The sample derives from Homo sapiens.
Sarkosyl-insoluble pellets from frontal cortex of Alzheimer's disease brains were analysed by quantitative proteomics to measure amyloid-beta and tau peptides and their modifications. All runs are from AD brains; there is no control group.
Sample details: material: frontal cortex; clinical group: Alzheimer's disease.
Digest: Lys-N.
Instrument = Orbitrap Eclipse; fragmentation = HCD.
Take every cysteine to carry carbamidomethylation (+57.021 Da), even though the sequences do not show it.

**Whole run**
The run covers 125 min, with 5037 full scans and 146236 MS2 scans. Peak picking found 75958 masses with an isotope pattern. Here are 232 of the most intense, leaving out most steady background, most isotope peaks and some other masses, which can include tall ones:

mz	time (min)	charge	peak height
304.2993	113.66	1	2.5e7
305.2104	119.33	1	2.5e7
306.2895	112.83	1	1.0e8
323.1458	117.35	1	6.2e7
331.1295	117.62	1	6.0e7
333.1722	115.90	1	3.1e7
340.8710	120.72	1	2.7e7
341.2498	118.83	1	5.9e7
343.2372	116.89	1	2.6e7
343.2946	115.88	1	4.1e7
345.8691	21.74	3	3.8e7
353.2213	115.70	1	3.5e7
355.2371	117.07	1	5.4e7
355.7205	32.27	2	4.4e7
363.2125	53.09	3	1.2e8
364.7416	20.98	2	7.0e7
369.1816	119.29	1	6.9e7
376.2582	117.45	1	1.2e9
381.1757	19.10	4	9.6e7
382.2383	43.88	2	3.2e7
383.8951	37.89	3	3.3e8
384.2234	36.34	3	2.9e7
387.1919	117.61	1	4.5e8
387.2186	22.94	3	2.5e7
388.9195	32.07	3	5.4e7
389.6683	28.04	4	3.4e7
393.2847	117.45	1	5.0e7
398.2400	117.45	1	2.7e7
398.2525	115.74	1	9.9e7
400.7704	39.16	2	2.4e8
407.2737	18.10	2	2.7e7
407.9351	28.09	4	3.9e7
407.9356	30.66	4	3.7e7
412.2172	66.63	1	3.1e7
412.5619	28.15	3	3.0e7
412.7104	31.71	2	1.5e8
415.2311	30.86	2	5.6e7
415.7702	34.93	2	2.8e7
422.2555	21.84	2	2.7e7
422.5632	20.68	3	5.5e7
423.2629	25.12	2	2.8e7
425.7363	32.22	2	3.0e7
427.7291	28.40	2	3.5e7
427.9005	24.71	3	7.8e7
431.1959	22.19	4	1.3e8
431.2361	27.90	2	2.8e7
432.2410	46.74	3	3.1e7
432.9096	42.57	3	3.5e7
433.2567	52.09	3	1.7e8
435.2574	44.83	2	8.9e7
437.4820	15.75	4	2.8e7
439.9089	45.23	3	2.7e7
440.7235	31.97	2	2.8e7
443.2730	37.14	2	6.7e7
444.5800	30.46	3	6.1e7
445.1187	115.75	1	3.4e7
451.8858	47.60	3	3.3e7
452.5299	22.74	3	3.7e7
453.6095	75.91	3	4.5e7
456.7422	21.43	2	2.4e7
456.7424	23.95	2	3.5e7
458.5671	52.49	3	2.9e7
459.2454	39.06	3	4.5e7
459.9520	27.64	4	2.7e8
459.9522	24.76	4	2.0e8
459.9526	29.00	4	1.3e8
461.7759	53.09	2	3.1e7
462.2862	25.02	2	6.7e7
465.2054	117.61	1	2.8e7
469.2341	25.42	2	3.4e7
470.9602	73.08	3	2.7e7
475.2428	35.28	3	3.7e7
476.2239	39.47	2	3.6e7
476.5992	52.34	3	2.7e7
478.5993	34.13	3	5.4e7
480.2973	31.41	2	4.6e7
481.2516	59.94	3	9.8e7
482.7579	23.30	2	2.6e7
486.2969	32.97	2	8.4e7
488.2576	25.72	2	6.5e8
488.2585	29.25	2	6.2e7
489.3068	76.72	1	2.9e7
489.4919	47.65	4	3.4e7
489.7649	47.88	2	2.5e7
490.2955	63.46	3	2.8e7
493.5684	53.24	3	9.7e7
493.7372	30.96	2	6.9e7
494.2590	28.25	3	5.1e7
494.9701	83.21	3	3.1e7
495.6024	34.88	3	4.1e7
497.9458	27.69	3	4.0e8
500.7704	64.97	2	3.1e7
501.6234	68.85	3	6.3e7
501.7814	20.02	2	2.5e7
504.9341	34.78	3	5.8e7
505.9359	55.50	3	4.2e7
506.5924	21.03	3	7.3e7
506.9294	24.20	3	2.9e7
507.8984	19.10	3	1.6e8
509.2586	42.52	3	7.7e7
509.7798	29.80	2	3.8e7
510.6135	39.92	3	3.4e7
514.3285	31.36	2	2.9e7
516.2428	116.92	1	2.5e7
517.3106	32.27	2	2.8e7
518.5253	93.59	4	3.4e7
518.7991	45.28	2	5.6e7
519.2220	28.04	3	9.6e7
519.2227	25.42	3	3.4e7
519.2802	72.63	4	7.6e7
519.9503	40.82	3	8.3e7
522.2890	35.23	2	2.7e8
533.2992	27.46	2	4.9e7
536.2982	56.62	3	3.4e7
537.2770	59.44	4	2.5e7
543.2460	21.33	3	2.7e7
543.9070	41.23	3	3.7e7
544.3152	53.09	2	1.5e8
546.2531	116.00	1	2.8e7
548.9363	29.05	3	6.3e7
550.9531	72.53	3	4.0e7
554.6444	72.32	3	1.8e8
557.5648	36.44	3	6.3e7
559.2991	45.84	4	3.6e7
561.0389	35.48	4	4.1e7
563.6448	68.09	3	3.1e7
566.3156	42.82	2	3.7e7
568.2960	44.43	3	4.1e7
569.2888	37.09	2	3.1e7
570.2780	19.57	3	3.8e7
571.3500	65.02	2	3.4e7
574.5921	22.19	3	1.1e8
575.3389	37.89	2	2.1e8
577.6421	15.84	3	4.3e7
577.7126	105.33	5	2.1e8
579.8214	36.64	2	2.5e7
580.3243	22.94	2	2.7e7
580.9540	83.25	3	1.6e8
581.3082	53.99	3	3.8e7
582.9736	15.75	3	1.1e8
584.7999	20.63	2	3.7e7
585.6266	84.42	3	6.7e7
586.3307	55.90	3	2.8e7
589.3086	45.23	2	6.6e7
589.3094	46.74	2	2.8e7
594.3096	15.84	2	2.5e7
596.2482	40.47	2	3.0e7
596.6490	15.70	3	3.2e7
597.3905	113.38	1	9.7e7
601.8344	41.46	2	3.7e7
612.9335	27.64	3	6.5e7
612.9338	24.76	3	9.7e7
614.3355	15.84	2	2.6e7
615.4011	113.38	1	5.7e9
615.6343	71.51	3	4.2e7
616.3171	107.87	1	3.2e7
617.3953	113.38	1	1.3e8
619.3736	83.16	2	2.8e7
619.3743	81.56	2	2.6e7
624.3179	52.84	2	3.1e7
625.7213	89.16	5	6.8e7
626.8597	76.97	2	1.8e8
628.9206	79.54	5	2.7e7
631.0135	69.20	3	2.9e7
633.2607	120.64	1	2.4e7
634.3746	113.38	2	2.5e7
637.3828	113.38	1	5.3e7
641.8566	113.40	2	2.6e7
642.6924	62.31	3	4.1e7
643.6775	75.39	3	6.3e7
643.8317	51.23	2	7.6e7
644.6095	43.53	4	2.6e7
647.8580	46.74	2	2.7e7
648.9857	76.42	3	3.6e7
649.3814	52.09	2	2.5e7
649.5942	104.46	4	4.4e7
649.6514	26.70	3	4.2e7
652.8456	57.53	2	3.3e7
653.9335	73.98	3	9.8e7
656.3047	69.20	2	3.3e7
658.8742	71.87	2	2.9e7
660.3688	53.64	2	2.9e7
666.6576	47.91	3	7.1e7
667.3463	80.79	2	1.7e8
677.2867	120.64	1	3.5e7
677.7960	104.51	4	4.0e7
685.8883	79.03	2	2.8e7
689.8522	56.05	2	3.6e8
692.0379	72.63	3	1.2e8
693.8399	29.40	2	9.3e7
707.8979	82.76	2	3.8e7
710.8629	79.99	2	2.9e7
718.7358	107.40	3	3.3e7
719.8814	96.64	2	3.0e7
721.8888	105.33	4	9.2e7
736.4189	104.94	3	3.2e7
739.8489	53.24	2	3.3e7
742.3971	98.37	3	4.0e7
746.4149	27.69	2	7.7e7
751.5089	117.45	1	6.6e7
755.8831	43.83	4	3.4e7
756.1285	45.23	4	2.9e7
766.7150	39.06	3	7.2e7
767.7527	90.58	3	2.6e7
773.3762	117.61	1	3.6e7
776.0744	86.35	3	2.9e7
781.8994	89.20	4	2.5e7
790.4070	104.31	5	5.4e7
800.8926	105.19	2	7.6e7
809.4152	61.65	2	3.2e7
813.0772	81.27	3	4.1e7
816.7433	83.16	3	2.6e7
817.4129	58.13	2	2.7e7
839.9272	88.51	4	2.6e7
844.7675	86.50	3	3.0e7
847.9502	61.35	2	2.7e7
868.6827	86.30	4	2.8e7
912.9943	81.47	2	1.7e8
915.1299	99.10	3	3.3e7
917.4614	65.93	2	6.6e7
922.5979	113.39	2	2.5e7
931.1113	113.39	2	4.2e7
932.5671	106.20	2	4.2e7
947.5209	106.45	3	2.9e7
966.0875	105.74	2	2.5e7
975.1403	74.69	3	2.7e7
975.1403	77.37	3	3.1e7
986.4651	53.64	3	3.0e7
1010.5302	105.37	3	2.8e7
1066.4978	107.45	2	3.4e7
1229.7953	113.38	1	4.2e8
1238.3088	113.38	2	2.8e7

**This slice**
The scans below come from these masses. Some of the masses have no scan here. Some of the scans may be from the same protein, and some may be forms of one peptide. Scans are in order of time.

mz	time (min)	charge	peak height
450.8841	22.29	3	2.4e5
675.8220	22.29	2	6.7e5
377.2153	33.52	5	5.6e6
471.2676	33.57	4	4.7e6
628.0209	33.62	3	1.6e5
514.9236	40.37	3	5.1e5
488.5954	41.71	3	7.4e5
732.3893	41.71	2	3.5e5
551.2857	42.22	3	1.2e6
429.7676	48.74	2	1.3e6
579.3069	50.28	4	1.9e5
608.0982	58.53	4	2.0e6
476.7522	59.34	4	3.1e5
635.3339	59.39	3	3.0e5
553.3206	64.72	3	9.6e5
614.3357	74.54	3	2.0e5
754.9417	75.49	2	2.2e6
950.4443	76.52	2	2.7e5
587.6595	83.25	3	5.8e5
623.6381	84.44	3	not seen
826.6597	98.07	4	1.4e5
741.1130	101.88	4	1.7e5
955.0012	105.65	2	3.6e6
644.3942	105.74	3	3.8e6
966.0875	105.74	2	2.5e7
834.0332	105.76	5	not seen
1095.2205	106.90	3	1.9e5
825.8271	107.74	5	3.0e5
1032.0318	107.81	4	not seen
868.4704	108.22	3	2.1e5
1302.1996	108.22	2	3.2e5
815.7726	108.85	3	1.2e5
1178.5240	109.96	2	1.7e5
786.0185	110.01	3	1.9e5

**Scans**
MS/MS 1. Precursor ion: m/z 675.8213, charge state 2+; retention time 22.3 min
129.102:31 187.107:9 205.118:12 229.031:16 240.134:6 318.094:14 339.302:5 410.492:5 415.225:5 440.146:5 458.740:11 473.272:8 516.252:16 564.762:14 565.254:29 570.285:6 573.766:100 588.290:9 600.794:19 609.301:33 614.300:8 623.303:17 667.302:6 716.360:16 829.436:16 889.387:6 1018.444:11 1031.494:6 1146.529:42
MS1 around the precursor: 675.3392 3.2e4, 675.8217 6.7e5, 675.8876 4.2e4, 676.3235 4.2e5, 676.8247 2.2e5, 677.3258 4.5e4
First choice: KESKDQLSDDVS
Match confidence: firm
From: Secretogranin-2 (SCG2, P13521)
Marked peaks: 187.107: y2-18 | 205.118: y2 | 240.134: b2-18 | 318.094: int(SDD) | 415.225: b7(2+) | 458.740: b8(2+) | 473.272: b4 | 516.252: b9(2+) | 564.762: b10-18(2+) | 565.254: b10-17(2+) | 570.285: b5-18 | 573.766: b10(2+) | 588.290: b5 | 614.300: b11-18(2+) | 623.303: b11(2+) | 667.302: precursor-17(2+) | 716.360: b6 | 829.436: b7 | 1031.494: b9 | 1146.529: b10

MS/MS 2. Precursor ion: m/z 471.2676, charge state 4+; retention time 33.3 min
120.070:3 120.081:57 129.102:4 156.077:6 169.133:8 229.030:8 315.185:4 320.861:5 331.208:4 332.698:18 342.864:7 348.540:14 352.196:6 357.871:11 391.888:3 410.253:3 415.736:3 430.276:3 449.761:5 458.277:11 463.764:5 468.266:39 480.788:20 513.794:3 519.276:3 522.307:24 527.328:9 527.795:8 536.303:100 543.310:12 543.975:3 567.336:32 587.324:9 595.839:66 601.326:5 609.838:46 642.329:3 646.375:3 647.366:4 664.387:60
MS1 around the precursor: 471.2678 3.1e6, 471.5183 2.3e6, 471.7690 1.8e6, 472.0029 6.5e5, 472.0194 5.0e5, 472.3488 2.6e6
First choice: KSRSSRAGLQFPVGRVH
Match confidence: firm
From: Histone H2A type 2-A (H2AC18, Q6FI13) (or a close relative)
Marked peaks: 120.081: imm(F) | 156.077: y1 | 315.185: b9(3+) | 332.698: y6(2+) | 357.871: b10(3+) | 410.253: int(PVGR) | 415.736: b8(2+) | 463.764: b9-17(2+) | 468.266: y4 | 527.795: b10-17(2+) | 536.303: b10(2+) | 543.310: b15(3+) | 567.336: y5 | 601.326: b11-17(2+) | 609.838: b11(2+) | 647.366: y6-17 | 664.387: y6

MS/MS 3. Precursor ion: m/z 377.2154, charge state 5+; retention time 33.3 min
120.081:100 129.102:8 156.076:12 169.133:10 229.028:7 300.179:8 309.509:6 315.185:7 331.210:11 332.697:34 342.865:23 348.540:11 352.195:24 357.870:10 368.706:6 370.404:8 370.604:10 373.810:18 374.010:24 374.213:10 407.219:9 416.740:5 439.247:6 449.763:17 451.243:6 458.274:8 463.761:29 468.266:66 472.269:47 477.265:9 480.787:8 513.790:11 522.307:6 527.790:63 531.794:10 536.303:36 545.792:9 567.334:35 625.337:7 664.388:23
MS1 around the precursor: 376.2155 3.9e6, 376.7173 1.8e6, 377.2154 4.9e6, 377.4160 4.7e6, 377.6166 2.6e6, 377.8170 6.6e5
The same neutral mass as scan 2, in a different charge state and at about the same time. Shared peaks include that scan's b9(3+), b10(2+), b10(3+), y1, y4, y5, y6 and y6(2+).
First choice: KSRSSRAGLQFPVGRVH
Match confidence: good
From: Histone H2A type 2-A (H2AC18, Q6FI13) (or a close relative)
Marked peaks: 120.081: imm(F) | 156.076: y1 | 315.185: b9(3+) | 332.697: y6(2+) | 357.870: b10(3+) | 373.810: precursor-17(5+) | 374.010: precursor-17(5+) iso1 | 374.213: precursor-17(5+) iso2 | 407.219: b8-17(2+) | 439.247: b12(3+) | 451.243: y4-17 | 463.761: b9-17(2+) | 468.266: y4 | 527.790: b10-17(2+) | 536.303: b10(2+) | 567.334: y5 | 664.388: y6

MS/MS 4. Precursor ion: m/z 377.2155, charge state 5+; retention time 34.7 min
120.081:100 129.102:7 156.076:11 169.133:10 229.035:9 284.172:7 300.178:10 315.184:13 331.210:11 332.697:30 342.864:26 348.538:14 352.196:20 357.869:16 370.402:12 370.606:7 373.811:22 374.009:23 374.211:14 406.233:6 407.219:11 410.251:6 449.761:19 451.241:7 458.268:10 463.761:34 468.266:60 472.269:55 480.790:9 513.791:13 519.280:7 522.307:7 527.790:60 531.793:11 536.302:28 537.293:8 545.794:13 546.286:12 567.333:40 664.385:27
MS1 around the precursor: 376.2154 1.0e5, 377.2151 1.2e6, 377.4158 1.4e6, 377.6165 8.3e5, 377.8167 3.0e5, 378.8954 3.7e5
The same neutral mass as scan 2, at another charge. The peaks in common include that scan's b9(3+), b10(2+), b10(3+), y1, y4, y5, y6 and y6(2+).
First choice: KSRSSRAGLQFPVGRVH
Match confidence: good
From: Histone H2A type 2-A (H2AC18, Q6FI13) (or a close relative)
Marked peaks: 120.081: imm(F) | 156.076: y1 | 284.172: y5(2+) | 315.184: b9(3+) | 332.697: y6(2+) | 357.869: b10(3+) | 373.811: precursor-17(5+) | 374.009: precursor-17(5+) iso1 | 374.211: precursor-17(5+) iso2 | 406.233: y7(2+) | 407.219: b8-17(2+) | 410.251: int(PVGR) | 451.241: y4-17 | 463.761: b9-17(2+) | 468.266: y4 | 472.269: b9(2+) | 527.790: b10-17(2+) | 536.302: b10(2+) | 567.333: y5 | 664.385: y6

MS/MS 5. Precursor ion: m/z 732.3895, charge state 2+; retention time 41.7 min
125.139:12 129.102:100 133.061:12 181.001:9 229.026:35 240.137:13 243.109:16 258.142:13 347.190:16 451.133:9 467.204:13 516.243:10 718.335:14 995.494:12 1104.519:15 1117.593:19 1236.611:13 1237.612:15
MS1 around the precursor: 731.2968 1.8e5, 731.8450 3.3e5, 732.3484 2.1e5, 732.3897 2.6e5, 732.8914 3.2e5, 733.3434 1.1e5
First choice: KVLEYLNQEKAE
Match confidence: good
From: Secretogranin-2 (SCG2, P13521)
Marked peaks: 347.190: y3 | 718.335: y6 | 1117.593: b9 | 1236.611: y10 | 1237.612: y10 iso1

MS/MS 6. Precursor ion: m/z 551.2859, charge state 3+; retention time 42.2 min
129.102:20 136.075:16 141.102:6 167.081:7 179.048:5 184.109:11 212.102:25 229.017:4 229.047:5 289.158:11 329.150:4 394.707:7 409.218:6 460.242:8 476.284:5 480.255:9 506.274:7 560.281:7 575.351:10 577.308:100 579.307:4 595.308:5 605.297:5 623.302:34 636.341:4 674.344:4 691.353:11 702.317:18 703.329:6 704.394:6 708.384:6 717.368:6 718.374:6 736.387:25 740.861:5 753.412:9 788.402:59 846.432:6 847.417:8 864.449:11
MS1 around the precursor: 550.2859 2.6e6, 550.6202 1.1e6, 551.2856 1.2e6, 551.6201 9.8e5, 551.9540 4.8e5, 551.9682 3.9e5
First choice: KTTEYLQPNPAYRA
Match confidence: firm
From: Endophilin-A3 (SH3GL3, Q99963)
Marked peaks: 136.075: imm(Y) | 184.109: int(PN-28) | 212.102: int(PN) | 289.158: y5(2+) | 394.707: y7(2+) | 409.218: y3 | 460.242: b4 | 480.255: y4 | 560.281: y5-17 | 577.308: y5 | 595.308: a5 | 605.297: b5-18 | 623.302: b5 | 691.353: y6 | 718.374: b6-18 | 736.387: b6 | 788.402: y7 | 846.432: b7-18 | 847.417: b7-17 | 864.449: b7

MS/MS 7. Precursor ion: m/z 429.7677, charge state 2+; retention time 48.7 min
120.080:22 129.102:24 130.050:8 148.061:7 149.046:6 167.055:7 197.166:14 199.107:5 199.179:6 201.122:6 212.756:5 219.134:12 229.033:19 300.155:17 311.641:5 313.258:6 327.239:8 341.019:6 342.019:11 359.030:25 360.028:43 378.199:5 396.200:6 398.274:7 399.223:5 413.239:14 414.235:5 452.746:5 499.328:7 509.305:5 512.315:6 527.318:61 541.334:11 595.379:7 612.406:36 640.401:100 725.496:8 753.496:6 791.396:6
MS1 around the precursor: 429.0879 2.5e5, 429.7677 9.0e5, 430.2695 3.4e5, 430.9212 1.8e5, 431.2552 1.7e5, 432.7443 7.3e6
First choice: KVVAEILS
Match confidence: firm
From: Endophilin-A3 (SH3GL3, Q99963)
Marked peaks: 201.122: y2-18 | 219.134: y2 | 300.155: int(VAE) | 327.239: b3 | 398.274: b4 | 399.223: int(VVAE) | 413.239: int(VAEI) | 509.305: b5-18 | 527.318: b5 | 612.406: a6 | 640.401: b6

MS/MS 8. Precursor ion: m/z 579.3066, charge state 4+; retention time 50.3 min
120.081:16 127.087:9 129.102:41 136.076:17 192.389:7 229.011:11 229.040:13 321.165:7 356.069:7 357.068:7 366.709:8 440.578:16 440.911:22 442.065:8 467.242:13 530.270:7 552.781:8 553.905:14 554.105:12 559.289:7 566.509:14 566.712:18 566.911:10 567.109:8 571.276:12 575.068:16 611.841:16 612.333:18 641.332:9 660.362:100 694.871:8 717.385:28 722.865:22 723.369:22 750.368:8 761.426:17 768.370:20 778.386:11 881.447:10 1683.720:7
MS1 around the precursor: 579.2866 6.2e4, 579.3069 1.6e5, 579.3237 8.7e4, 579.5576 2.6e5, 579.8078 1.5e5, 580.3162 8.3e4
First choice: KYGQFSGLNPGGRPITPPRNSA
Match confidence: tentative
From: Serine/threonine-protein phosphatase PP1-alpha catalytic subunit (PPP1CA, P62136), if the peptide is right
Marked peaks: 120.081: imm(F) | 136.076: imm(Y) | 440.578: y13(3+) | 440.911: y13(3+) iso1 | 611.841: y12(2+) | 641.332: y6 | 660.362: y13(2+) | 717.385: y14(2+) | 750.368: b7-18 | 768.370: b7 | 881.447: b8

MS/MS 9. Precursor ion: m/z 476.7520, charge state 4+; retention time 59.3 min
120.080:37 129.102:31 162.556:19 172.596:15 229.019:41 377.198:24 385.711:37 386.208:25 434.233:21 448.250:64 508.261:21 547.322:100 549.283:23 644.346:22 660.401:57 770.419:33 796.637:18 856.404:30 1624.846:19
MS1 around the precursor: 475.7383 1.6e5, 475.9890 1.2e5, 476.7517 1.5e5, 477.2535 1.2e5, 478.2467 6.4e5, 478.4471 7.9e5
First choice: KERLDQPM(ox)TEIVSRVS
Match confidence: good
From: Ubiquitin-like modifier-activating enzyme 1 (UBA1, P22314)
Marked peaks: 377.198: b6-17(2+) | 385.711: b6(2+) | 434.233: b7(2+) | 448.250: y4 | 547.322: y5 | 549.283: b9-18(2+) | 660.401: y6 | 770.419: b6

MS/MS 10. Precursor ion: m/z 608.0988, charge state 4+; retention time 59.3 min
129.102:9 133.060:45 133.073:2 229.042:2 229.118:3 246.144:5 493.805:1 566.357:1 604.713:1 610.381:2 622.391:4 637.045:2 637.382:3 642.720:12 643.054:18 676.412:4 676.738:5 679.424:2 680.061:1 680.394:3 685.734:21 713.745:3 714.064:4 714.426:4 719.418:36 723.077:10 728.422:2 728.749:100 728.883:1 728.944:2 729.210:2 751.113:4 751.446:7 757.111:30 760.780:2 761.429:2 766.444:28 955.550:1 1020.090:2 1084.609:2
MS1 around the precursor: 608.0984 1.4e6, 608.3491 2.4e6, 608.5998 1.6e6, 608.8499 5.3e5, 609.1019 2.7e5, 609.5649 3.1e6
First choice: KTRIIPRHLQLAIRNDEELN
Match confidence: good
From: Histone H2A type 2-A (H2AC18, Q6FI13) (or a close relative)
Marked peaks: 133.060: y1 | 229.118: y2-17 | 246.144: y2 | 622.391: b10(2+) | 642.720: b16(3+) | 643.054: b16(3+) iso1 | 685.734: b17(3+) | 728.749: b18(3+) | 766.444: b19(3+)

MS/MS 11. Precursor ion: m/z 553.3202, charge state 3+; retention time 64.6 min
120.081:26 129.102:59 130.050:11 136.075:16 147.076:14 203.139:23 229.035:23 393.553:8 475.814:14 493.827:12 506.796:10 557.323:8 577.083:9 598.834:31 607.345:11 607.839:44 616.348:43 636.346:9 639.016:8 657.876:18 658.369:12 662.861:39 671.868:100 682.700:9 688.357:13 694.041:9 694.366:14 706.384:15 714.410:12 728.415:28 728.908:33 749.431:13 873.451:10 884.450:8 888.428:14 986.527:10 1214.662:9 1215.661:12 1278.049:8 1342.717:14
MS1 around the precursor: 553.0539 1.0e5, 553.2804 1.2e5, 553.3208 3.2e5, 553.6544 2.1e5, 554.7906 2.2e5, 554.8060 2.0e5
First choice: KEVIGSRLETTQLLA
Match confidence: good
From: Epimerase family protein SDR39U1 (SDR39U1, Q9NRG7)
Marked peaks: 203.139: y2 | 506.796: b9(2+) | 557.323: b10(2+) | 598.834: b11-18(2+) | 607.839: b11(2+) | 662.861: b12-18(2+) | 671.868: b12(2+) | 728.415: b13(2+) | 1214.662: b11 | 1215.661: b11 iso1 | 1342.717: b12

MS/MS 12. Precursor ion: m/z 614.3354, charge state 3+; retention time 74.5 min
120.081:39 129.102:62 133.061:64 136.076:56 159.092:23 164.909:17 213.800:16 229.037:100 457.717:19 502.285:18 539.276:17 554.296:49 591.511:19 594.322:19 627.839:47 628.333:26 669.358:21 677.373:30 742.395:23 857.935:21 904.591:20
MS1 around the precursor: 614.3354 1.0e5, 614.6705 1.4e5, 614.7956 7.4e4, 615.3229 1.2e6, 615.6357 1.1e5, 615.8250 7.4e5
First choice: KTQHGVLSQQFVELIN
Match confidence: good
From: Syntaxin-4 (STX4, Q12846)
Marked peaks: 120.081: imm(F) | 133.061: y1 | 554.296: b10(2+) | 627.839: b11(2+) | 677.373: b12(2+) | 742.395: y13(2+)

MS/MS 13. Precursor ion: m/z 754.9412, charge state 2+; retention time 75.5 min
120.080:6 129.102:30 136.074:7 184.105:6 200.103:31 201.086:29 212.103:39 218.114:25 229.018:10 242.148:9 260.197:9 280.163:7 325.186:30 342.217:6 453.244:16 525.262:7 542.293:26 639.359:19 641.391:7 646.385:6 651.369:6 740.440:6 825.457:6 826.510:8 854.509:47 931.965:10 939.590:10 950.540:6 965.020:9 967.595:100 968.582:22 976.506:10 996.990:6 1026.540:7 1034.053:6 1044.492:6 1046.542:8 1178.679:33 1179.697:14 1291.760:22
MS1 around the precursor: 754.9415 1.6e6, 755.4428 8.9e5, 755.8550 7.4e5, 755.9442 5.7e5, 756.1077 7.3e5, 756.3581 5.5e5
First choice: KVTIAQGGVLPNIQA
Match confidence: good
From: Histone H2A type 2-A (H2AC18, Q6FI13) (or a close relative)
Marked peaks: 184.105: int(PN-28) | 200.103: y2-18 | 201.086: y2-17 | 212.103: int(PN) | 218.114: y2 | 242.148: int(IQ) | 325.186: int(LPN) | 453.244: int(PNIQ) | 525.262: y5-17 | 542.293: y5 | 641.391: b6 | 646.385: b13(2+) | 826.510: a9 | 854.509: b9 | 939.590: a10 | 967.595: b10 | 1178.679: b12 | 1291.760: b13

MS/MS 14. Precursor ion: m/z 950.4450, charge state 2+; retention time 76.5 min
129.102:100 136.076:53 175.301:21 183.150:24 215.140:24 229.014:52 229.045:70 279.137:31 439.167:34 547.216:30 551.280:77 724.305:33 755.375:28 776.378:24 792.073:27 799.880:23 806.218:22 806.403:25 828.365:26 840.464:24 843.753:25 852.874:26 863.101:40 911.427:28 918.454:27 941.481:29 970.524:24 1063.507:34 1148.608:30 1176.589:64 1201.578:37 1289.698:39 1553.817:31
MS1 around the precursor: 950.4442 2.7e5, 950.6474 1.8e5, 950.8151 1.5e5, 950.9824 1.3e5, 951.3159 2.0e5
First choice: KTTGYPQTEGLLGDCM(ox)L
Match confidence: good
From: Endophilin-A3 (SH3GL3, Q99963)
Marked peaks: 136.076: imm(Y) | 215.140: y2-64 | 279.137: y2 | 439.167: y3 | 547.216: y5-64 | 551.280: b5 | 724.305: y6 | 1063.507: b10 | 1176.589: b11

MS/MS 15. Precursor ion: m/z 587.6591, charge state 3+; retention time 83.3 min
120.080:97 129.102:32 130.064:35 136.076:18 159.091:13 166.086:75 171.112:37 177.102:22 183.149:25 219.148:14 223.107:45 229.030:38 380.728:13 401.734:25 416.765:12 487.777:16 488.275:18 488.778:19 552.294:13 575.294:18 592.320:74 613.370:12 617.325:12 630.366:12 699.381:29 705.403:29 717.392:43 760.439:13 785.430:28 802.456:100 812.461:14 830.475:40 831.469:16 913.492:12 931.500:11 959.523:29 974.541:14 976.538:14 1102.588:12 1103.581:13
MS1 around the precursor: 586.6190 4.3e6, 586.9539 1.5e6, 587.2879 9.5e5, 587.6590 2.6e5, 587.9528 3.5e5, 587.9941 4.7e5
First choice: KGAYPLSIEPIGVRFN
Match confidence: good
From: Ceruloplasmin (CP, P00450)
Marked peaks: 120.080: b3-18(2+) | 136.076: imm(Y) | 171.112: int(IG) | 401.734: y7(2+) | 575.294: y5-17 | 592.320: y5 | 630.366: b6 | 699.381: b7-18 | 705.403: y6 | 717.392: b7 | 785.430: y7-17 | 802.456: y7 | 812.461: b8-18 | 830.475: b8 | 913.492: y8-18 | 931.500: y8 | 959.523: b9

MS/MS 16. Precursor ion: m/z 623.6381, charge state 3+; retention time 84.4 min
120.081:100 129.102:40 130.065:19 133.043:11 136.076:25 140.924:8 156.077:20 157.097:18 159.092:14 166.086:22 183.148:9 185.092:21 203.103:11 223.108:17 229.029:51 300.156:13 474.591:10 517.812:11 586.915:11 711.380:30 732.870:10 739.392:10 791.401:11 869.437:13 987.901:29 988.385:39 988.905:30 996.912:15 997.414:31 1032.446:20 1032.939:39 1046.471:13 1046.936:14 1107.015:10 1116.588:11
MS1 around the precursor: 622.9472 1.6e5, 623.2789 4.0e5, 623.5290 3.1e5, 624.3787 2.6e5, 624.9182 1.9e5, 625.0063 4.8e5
First choice: unassigned

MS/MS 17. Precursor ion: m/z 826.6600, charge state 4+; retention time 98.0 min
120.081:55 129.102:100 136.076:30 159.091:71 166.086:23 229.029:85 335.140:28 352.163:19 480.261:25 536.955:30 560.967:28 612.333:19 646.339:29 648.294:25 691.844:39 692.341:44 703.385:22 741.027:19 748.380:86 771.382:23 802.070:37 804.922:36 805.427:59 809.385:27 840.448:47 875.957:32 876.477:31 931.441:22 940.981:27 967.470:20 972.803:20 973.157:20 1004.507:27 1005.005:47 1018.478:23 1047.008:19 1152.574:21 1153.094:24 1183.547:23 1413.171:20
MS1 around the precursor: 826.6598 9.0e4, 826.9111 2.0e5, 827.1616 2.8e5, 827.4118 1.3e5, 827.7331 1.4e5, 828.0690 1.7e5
First choice: KVDKHPDSTTLCLIAAEAGLSEEETQKWF
Match confidence: good
From: Homeodomain-only protein (HOPX, Q9BPY8)
Marked peaks: 120.081: imm(F) | 159.091: imm(W) | 166.086: y1 | 352.163: y2 | 480.261: y3 | 536.955: b14(3+) | 691.844: b12(2+) | 692.341: y5-17 | 748.380: b13(2+) | 804.922: b14(2+) | 805.427: b14(2+) iso1 | 840.448: b15(2+) | 875.957: b16(2+) | 967.470: y7 | 1004.507: b19(2+) | 1005.005: b19(2+) iso1 | 1183.547: y9

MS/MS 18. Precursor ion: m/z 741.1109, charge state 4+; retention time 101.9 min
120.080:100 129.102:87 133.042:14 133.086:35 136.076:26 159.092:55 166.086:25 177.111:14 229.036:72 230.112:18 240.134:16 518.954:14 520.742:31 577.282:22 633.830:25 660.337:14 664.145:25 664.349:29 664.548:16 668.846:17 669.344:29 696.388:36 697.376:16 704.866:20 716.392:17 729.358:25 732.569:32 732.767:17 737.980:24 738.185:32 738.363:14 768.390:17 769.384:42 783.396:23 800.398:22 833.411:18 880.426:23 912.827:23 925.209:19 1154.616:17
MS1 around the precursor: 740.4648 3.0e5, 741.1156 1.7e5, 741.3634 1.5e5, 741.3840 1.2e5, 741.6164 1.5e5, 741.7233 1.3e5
Compared with scan 17, the neutral mass is about 342.20 Da lighter. Recurring here: that scan's y1. Moved by the same mass, divided by the ion's charge: scan 17's b12(2+) to 520.742 (b9(2+) here), b13(2+) to 577.282 (b10(2+) here), b14(2+) to 633.830 (b11(2+) here), b15(2+) to 669.344 (b12(2+) here), b16(2+) to 704.866 (b13(2+) here).
First choice: KHPDSTTLCLIAAEAGLSEEETQKWF
Match confidence: good
From: Homeodomain-only protein (HOPX, Q9BPY8)
Marked peaks: 120.080: imm(F) | 133.042: imm(C(cam)) | 159.092: imm(W) | 166.086: y1 | 520.742: b9(2+) | 577.282: b10(2+) | 633.830: b11(2+) | 660.337: b12-18(2+) | 669.344: b12(2+) | 704.866: b13(2+) | 769.384: b14(2+) | 833.411: b16(2+)

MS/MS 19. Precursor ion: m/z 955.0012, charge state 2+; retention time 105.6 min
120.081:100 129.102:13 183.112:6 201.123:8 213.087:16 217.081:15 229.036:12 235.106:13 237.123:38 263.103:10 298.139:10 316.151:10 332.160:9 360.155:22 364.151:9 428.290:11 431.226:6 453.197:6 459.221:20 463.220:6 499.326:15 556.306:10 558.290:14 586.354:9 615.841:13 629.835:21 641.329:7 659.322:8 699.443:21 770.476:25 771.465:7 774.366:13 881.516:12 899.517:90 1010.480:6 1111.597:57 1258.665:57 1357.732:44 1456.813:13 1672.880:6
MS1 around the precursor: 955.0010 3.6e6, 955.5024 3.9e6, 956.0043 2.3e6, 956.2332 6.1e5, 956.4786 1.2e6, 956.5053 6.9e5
First choice: KSLVASLAEPDFVVTDFA
Match confidence: firm
From: Ubiquitin-like modifier-activating enzyme 1 (UBA1, P22314)
Marked peaks: 120.081: imm(F) | 183.112: int(SL-18) | 201.123: int(SL) | 213.087: int(PD) | 217.081: int(TD) | 235.106: int(DF-28) | 237.123: y2 | 263.103: int(DF) | 298.139: int(AEP) | 316.151: int(VTD) | 360.155: int(PDF) | 364.151: int(TDF) | 428.290: b4 | 453.197: y4 | 459.221: int(PDFV) | 463.220: int(VTDF) | 499.326: b5 | 556.306: b11(2+) | 558.290: int(PDFVV) | 586.354: b6 | 629.835: b12(2+) | 699.443: b7 | 770.476: b8 | 899.517: b9 | 1010.480: y9 | 1111.597: b11 | 1258.665: b12 | 1357.732: b13 | 1456.813: b14 | 1672.880: b16

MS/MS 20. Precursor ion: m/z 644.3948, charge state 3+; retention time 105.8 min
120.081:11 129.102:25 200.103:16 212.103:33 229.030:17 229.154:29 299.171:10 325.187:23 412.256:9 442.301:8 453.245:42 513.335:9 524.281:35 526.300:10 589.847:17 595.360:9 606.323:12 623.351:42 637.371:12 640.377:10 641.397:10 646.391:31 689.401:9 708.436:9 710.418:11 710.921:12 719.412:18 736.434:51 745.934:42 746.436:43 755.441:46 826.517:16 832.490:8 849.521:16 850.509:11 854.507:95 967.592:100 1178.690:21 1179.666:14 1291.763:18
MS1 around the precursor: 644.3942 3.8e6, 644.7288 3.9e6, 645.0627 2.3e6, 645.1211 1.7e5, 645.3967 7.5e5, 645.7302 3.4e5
Relative to scan 13, the neutral mass is about 422.29 Da heavier. Shared peaks include scan 13's b6, b9, b10, b12, b13 and b13(2+).
First choice: KVTIAQGGVLPNIQAVLLP
Match confidence: firm
From: Histone H2A type 2-A (H2AC18, Q6FI13) (or a close relative)
Marked peaks: 200.103: int(AQ) | 212.103: int(PN) | 229.154: y2 | 299.171: int(QAV) | 325.187: int(LPN) | 412.256: int(IQAV) | 442.301: b4 | 453.245: int(PNIQ) | 513.335: b5 | 524.281: int(PNIQA) | 589.847: b12(2+) | 623.351: int(PNIQAV) | 641.397: b6 | 646.391: b13(2+) | 710.418: b14(2+) | 710.921: b14(2+) iso1 | 745.934: b15(2+) | 746.436: b15(2+) iso1 | 755.441: b8 | 826.517: a9 | 850.509: y8-17 | 854.507: b9 | 967.592: b10 | 1178.690: b12 | 1291.763: b13

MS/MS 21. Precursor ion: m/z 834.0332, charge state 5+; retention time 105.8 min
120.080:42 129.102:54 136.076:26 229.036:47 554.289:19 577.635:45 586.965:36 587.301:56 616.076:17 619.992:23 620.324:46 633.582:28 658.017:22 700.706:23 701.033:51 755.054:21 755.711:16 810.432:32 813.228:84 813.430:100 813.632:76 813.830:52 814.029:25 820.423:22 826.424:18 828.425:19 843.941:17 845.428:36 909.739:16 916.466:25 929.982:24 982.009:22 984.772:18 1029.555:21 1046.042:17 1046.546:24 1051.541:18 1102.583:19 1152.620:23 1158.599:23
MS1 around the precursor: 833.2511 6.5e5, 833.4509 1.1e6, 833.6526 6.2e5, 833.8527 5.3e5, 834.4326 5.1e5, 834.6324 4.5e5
First choice: no confident match

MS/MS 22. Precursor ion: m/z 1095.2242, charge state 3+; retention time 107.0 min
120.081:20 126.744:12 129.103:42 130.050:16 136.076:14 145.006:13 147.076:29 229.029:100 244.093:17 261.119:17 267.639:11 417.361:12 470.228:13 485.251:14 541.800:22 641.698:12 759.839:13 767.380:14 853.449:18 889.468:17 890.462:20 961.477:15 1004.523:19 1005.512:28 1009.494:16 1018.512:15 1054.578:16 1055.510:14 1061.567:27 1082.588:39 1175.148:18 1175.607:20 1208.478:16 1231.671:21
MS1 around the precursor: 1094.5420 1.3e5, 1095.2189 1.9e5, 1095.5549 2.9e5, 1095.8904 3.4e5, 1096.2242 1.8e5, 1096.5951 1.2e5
First choice: KTPGRAGTEALPDGLSVEDILNLLGM(ox)ESAANQ
Match confidence: tentative
From: Secretogranin-2 (SCG2, P13521), if the peptide is right
Marked peaks: 130.050: y1-17 | 147.076: y1 | 244.093: y2-17 | 261.119: y2 | 541.800: b11(2+) | 890.462: b18(2+) | 1004.523: b20(2+) | 1082.588: b11

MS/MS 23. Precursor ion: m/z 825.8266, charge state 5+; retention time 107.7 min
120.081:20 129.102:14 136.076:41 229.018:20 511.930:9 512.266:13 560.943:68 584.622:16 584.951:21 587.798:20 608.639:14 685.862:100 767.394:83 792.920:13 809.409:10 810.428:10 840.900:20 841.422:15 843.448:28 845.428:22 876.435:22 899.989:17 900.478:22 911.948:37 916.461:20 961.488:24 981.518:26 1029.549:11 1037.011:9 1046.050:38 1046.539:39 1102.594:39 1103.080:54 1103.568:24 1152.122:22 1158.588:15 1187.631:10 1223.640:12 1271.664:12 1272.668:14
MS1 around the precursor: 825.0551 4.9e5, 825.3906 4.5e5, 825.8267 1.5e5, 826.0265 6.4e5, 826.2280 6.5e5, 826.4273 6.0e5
First choice: KGNYAERVGAGAPVYM(ox)AAVLEYLTAEILELAGNAARDNK
Match confidence: firm
From: Histone H2A type 2-A (H2AC18, Q6FI13) (or a close relative)
Marked peaks: 129.102: y1-18 | 136.076: imm(Y) | 511.930: b15(3+) | 512.266: b15(3+) iso1 | 560.943: b16(3+) | 584.622: b17(3+) | 587.798: b12(2+) | 685.862: b14(2+) | 767.394: b15(2+) | 792.920: y15(2+) | 840.900: b16(2+) | 843.448: y16(2+) | 845.428: y8 | 876.435: b17(2+) | 899.989: y17(2+) | 900.478: b8-18 | 911.948: b18(2+) | 916.461: y9 | 961.488: b19(2+) | 981.518: y18(2+) | 1029.549: y10 | 1046.050: y19(2+) | 1046.539: b10 | 1102.594: y20(2+) | 1103.568: b11 | 1152.122: y21(2+) | 1158.588: y11 | 1187.631: y22(2+) | 1271.664: b13 | 1272.668: b13 iso1

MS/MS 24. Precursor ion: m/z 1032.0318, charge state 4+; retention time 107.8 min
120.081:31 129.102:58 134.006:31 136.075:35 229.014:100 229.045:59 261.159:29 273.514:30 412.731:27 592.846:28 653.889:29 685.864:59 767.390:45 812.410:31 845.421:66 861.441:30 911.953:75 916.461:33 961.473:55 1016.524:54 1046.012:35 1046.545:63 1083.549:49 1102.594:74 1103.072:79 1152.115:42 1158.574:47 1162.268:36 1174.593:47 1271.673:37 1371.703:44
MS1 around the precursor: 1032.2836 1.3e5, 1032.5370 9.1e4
Same neutral mass as scan 23, in a different charge state and at about the same time. Recurring here: scan 23's b15(2+), b18(2+), b19(2+), y8, y9, y11, y20(2+) and y21(2+).
First choice: KGNYAERVGAGAPVYM(ox)AAVLEYLTAEILELAGNAARDNK
Match confidence: good
From: Histone H2A type 2-A (H2AC18, Q6FI13) (or a close relative)
Marked peaks: 129.102: y1-18 | 136.075: imm(Y) | 261.159: y2 | 685.864: b14(2+) | 767.390: b15(2+) | 845.421: y8 | 911.953: b18(2+) | 916.461: y9 | 961.473: b19(2+) | 1046.545: b10 | 1102.594: y20(2+) | 1152.115: y21(2+) | 1158.574: y11 | 1174.593: b12 | 1271.673: b13

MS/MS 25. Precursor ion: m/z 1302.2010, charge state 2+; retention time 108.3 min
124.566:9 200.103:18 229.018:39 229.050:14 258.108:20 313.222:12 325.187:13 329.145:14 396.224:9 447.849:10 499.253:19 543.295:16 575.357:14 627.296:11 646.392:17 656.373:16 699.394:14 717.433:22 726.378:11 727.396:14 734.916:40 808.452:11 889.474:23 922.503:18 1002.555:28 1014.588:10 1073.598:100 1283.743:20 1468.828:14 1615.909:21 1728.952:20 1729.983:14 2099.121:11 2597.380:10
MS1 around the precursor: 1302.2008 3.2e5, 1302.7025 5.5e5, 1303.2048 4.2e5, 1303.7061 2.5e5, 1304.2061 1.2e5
First choice: KLAYVAAGDLAPINAFIGGLAAQEVM
Match confidence: good
From: Ubiquitin-like modifier-activating enzyme 1 (UBA1, P22314)
Marked peaks: 200.103: int(AQ) | 258.108: int(QE) | 313.222: b3 | 325.187: int(PIN) | 329.145: int(AQE) | 396.224: int(APIN) | 543.295: int(PINAF) | 575.357: b5 | 646.392: b6 | 699.394: b14(2+) | 717.433: b7 | 734.916: b15(2+) | 808.452: b16(2+) | 889.474: b9 | 1002.555: b10 | 1073.598: b11 | 1283.743: b13 | 1468.828: b15 | 1615.909: b16 | 1728.952: b17

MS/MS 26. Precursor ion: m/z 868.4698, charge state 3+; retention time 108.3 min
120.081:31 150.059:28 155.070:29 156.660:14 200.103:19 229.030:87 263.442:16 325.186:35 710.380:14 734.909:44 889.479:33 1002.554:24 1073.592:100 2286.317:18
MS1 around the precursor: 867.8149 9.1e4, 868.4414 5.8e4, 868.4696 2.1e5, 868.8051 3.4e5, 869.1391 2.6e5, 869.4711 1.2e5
Same neutral mass as scan 25, in a different charge state and at about the same time. Shared peaks include scan 25's b9, b10, b11 and b15(2+).
First choice: KLAYVAAGDLAPINAFIGGLAAQEVM
Match confidence: tentative
From: Ubiquitin-like modifier-activating enzyme 1 (UBA1, P22314), if the peptide is right
Marked peaks: 120.081: imm(F) | 150.059: y1 | 200.103: int(AQ) | 325.186: int(PIN) | 734.909: b15(2+) | 889.479: b9 | 1002.554: b10 | 1073.592: b11

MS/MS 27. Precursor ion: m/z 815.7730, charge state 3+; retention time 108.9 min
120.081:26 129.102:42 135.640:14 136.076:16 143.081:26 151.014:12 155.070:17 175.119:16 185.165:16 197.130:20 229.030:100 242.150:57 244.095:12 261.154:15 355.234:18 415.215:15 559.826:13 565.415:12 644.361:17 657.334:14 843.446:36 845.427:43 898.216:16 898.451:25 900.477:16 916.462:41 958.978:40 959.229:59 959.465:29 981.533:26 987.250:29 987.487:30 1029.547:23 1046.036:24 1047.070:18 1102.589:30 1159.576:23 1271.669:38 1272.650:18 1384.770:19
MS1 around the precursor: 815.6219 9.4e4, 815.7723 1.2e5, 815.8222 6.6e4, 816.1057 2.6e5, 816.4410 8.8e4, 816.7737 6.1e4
Against scan 23, the neutral mass is about 1679.80 Da lighter. The peaks in common include scan 23's y8, y9, y10, y16(2+), y18(2+), y19(2+) and y20(2+).
First choice: AAVLEYLTAEILELAGNAARDNK
Match confidence: firm
From: Histone H2A type 2-A (H2AC18, Q6FI13) (or a close relative)
Marked peaks: 129.102: y1-18 | 136.076: imm(Y) | 143.081: b2 | 242.150: b3 | 261.154: y2 | 355.234: b4 | 657.334: y6-17 | 843.446: y16(2+) | 845.427: y8 | 898.451: y9-18 | 916.462: y9 | 981.533: y18(2+) | 1029.547: y10 | 1046.036: y19(2+) | 1102.589: y20(2+) | 1271.669: y12 | 1384.770: y13

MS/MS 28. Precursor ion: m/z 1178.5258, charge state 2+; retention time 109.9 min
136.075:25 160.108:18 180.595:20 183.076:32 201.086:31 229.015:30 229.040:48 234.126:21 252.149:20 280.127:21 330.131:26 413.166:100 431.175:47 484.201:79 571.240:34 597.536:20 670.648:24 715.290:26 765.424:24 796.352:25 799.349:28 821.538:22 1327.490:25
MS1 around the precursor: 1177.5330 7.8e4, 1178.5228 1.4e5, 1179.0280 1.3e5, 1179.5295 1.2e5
First choice: (ac)-SAETASGPTEDQVEILEYNFN
Match confidence: good
From: Homeodomain-only protein (HOPX, Q9BPY8)
Marked peaks: 136.075: imm(Y) | 183.076: b2-18 | 201.086: b2 | 280.127: y2 | 330.131: b3 | 413.166: b4-18 | 431.175: b4 | 484.201: b5-18

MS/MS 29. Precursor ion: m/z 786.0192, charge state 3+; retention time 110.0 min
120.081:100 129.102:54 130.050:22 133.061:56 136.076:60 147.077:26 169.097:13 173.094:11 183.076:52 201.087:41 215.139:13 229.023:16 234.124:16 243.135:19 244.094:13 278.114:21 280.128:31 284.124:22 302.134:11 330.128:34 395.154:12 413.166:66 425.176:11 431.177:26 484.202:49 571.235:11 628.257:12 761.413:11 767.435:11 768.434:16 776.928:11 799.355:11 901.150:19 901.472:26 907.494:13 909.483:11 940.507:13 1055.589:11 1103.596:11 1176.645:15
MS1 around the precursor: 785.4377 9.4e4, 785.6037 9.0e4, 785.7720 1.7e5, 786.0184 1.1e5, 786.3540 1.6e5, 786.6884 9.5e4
Same neutral mass as scan 28, in a different charge state and at about the same time. The peaks in common include scan 28's b2, b3, b4 and y2.
First choice: (ac)-SAETASGPTEDQVEILEYNFN
Match confidence: good
From: Homeodomain-only protein (HOPX, Q9BPY8)
Marked peaks: 120.081: imm(F) | 130.050: b1 | 133.061: y1 | 136.076: imm(Y) | 173.094: a2 | 183.076: b2-18 | 201.087: b2 | 215.139: int(EI-28) | 243.135: int(EI) | 244.094: int(DQ) | 278.114: int(YN) | 280.128: y2 | 302.134: a3 | 330.128: b3 | 413.166: b4-18 | 431.177: b4 | 484.202: b5-18 | 571.235: b6-18 | 628.257: b7-18 | 799.355: y6

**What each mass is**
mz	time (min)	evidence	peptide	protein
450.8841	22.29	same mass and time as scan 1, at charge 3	KESKDQLSDDVS	SCG2
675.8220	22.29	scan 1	KESKDQLSDDVS	SCG2
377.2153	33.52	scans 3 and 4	KSRSSRAGLQFPVGRVH	H2AC18 (or a close relative)
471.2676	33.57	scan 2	KSRSSRAGLQFPVGRVH	H2AC18 (or a close relative)
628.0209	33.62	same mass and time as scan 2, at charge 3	KSRSSRAGLQFPVGRVH	H2AC18 (or a close relative)
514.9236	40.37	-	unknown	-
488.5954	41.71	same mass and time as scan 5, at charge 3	KVLEYLNQEKAE	SCG2
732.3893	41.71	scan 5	KVLEYLNQEKAE	SCG2
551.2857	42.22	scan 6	KTTEYLQPNPAYRA	SH3GL3
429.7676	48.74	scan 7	KVVAEILS	SH3GL3
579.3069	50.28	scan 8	KYGQFSGLNPGGRPITPPRNSA (uncertain)	PPP1CA, if the peptide is right
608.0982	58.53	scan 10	KTRIIPRHLQLAIRNDEELN	H2AC18 (or a close relative)
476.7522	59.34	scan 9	KERLDQPM(ox)TEIVSRVS	UBA1
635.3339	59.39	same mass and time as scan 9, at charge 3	KERLDQPM(ox)TEIVSRVS	UBA1
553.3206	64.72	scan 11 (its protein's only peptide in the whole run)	KEVIGSRLETTQLLA	SDR39U1 (rests on one peptide)
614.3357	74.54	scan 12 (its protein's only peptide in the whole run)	KTQHGVLSQQFVELIN	STX4 (rests on one peptide)
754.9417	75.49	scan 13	KVTIAQGGVLPNIQA	H2AC18 (or a close relative)
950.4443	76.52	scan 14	KTTGYPQTEGLLGDCM(ox)L	SH3GL3
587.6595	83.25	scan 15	KGAYPLSIEPIGVRFN	CP
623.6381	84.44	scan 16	unknown	-
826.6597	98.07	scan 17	KVDKHPDSTTLCLIAAEAGLSEEETQKWF	HOPX
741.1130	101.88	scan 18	KHPDSTTLCLIAAEAGLSEEETQKWF	HOPX
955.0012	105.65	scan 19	KSLVASLAEPDFVVTDFA	UBA1
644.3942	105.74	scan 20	KVTIAQGGVLPNIQAVLLP	H2AC18 (or a close relative)
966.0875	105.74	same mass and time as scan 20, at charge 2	KVTIAQGGVLPNIQAVLLP	H2AC18 (or a close relative)
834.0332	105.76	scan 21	unknown	-
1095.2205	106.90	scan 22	KTPGRAGTEALPDGLSVEDILNLLGM(ox)ESAANQ (uncertain)	SCG2, if the peptide is right
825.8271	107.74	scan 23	KGNYAERVGAGAPVYM(ox)AAVLEYLTAEILELAGNAARDNK	H2AC18 (or a close relative)
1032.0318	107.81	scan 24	KGNYAERVGAGAPVYM(ox)AAVLEYLTAEILELAGNAARDNK	H2AC18 (or a close relative)
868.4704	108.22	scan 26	KLAYVAAGDLAPINAFIGGLAAQEVM (uncertain)	UBA1, if the peptide is right
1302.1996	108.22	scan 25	KLAYVAAGDLAPINAFIGGLAAQEVM	UBA1
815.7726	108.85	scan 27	AAVLEYLTAEILELAGNAARDNK	H2AC18 (or a close relative)
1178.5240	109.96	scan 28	(ac)-SAETASGPTEDQVEILEYNFN	HOPX
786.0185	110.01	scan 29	(ac)-SAETASGPTEDQVEILEYNFN	HOPX

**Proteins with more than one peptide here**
- Scans 1 and 5: 2 peptides of Secretogranin-2 (SCG2, P13521). These scans cover residues 297-308 and 592-603 of its 617 residues. Scan 22 may belong here too.
- Scans 2, 3, 4, 10, 13, 20, 23, 24 and 27: 6 peptides of Histone H2A type 2-A (H2AC18, Q6FI13). These scans cover residues 16-32, 37-95 and 100-118 of its 130 residues. Each could also come from a close relative.
- Scans 6, 7 and 14: 3 peptides of Endophilin-A3 (SH3GL3, Q99963). These scans cover residues 45-66 and 82-98 of its 347 residues.
- Scans 9, 19 and 25: 3 peptides of Ubiquitin-like modifier-activating enzyme 1 (UBA1, P22314). These scans cover residues 304-321, 385-410 and 1008-1023 of its 1058 residues. Scan 26 may belong here too.
- Scans 17, 18, 28 and 29: 3 peptides of Homeodomain-only protein (HOPX, Q9BPY8). These scans cover residues 2-51 of its 73 residues.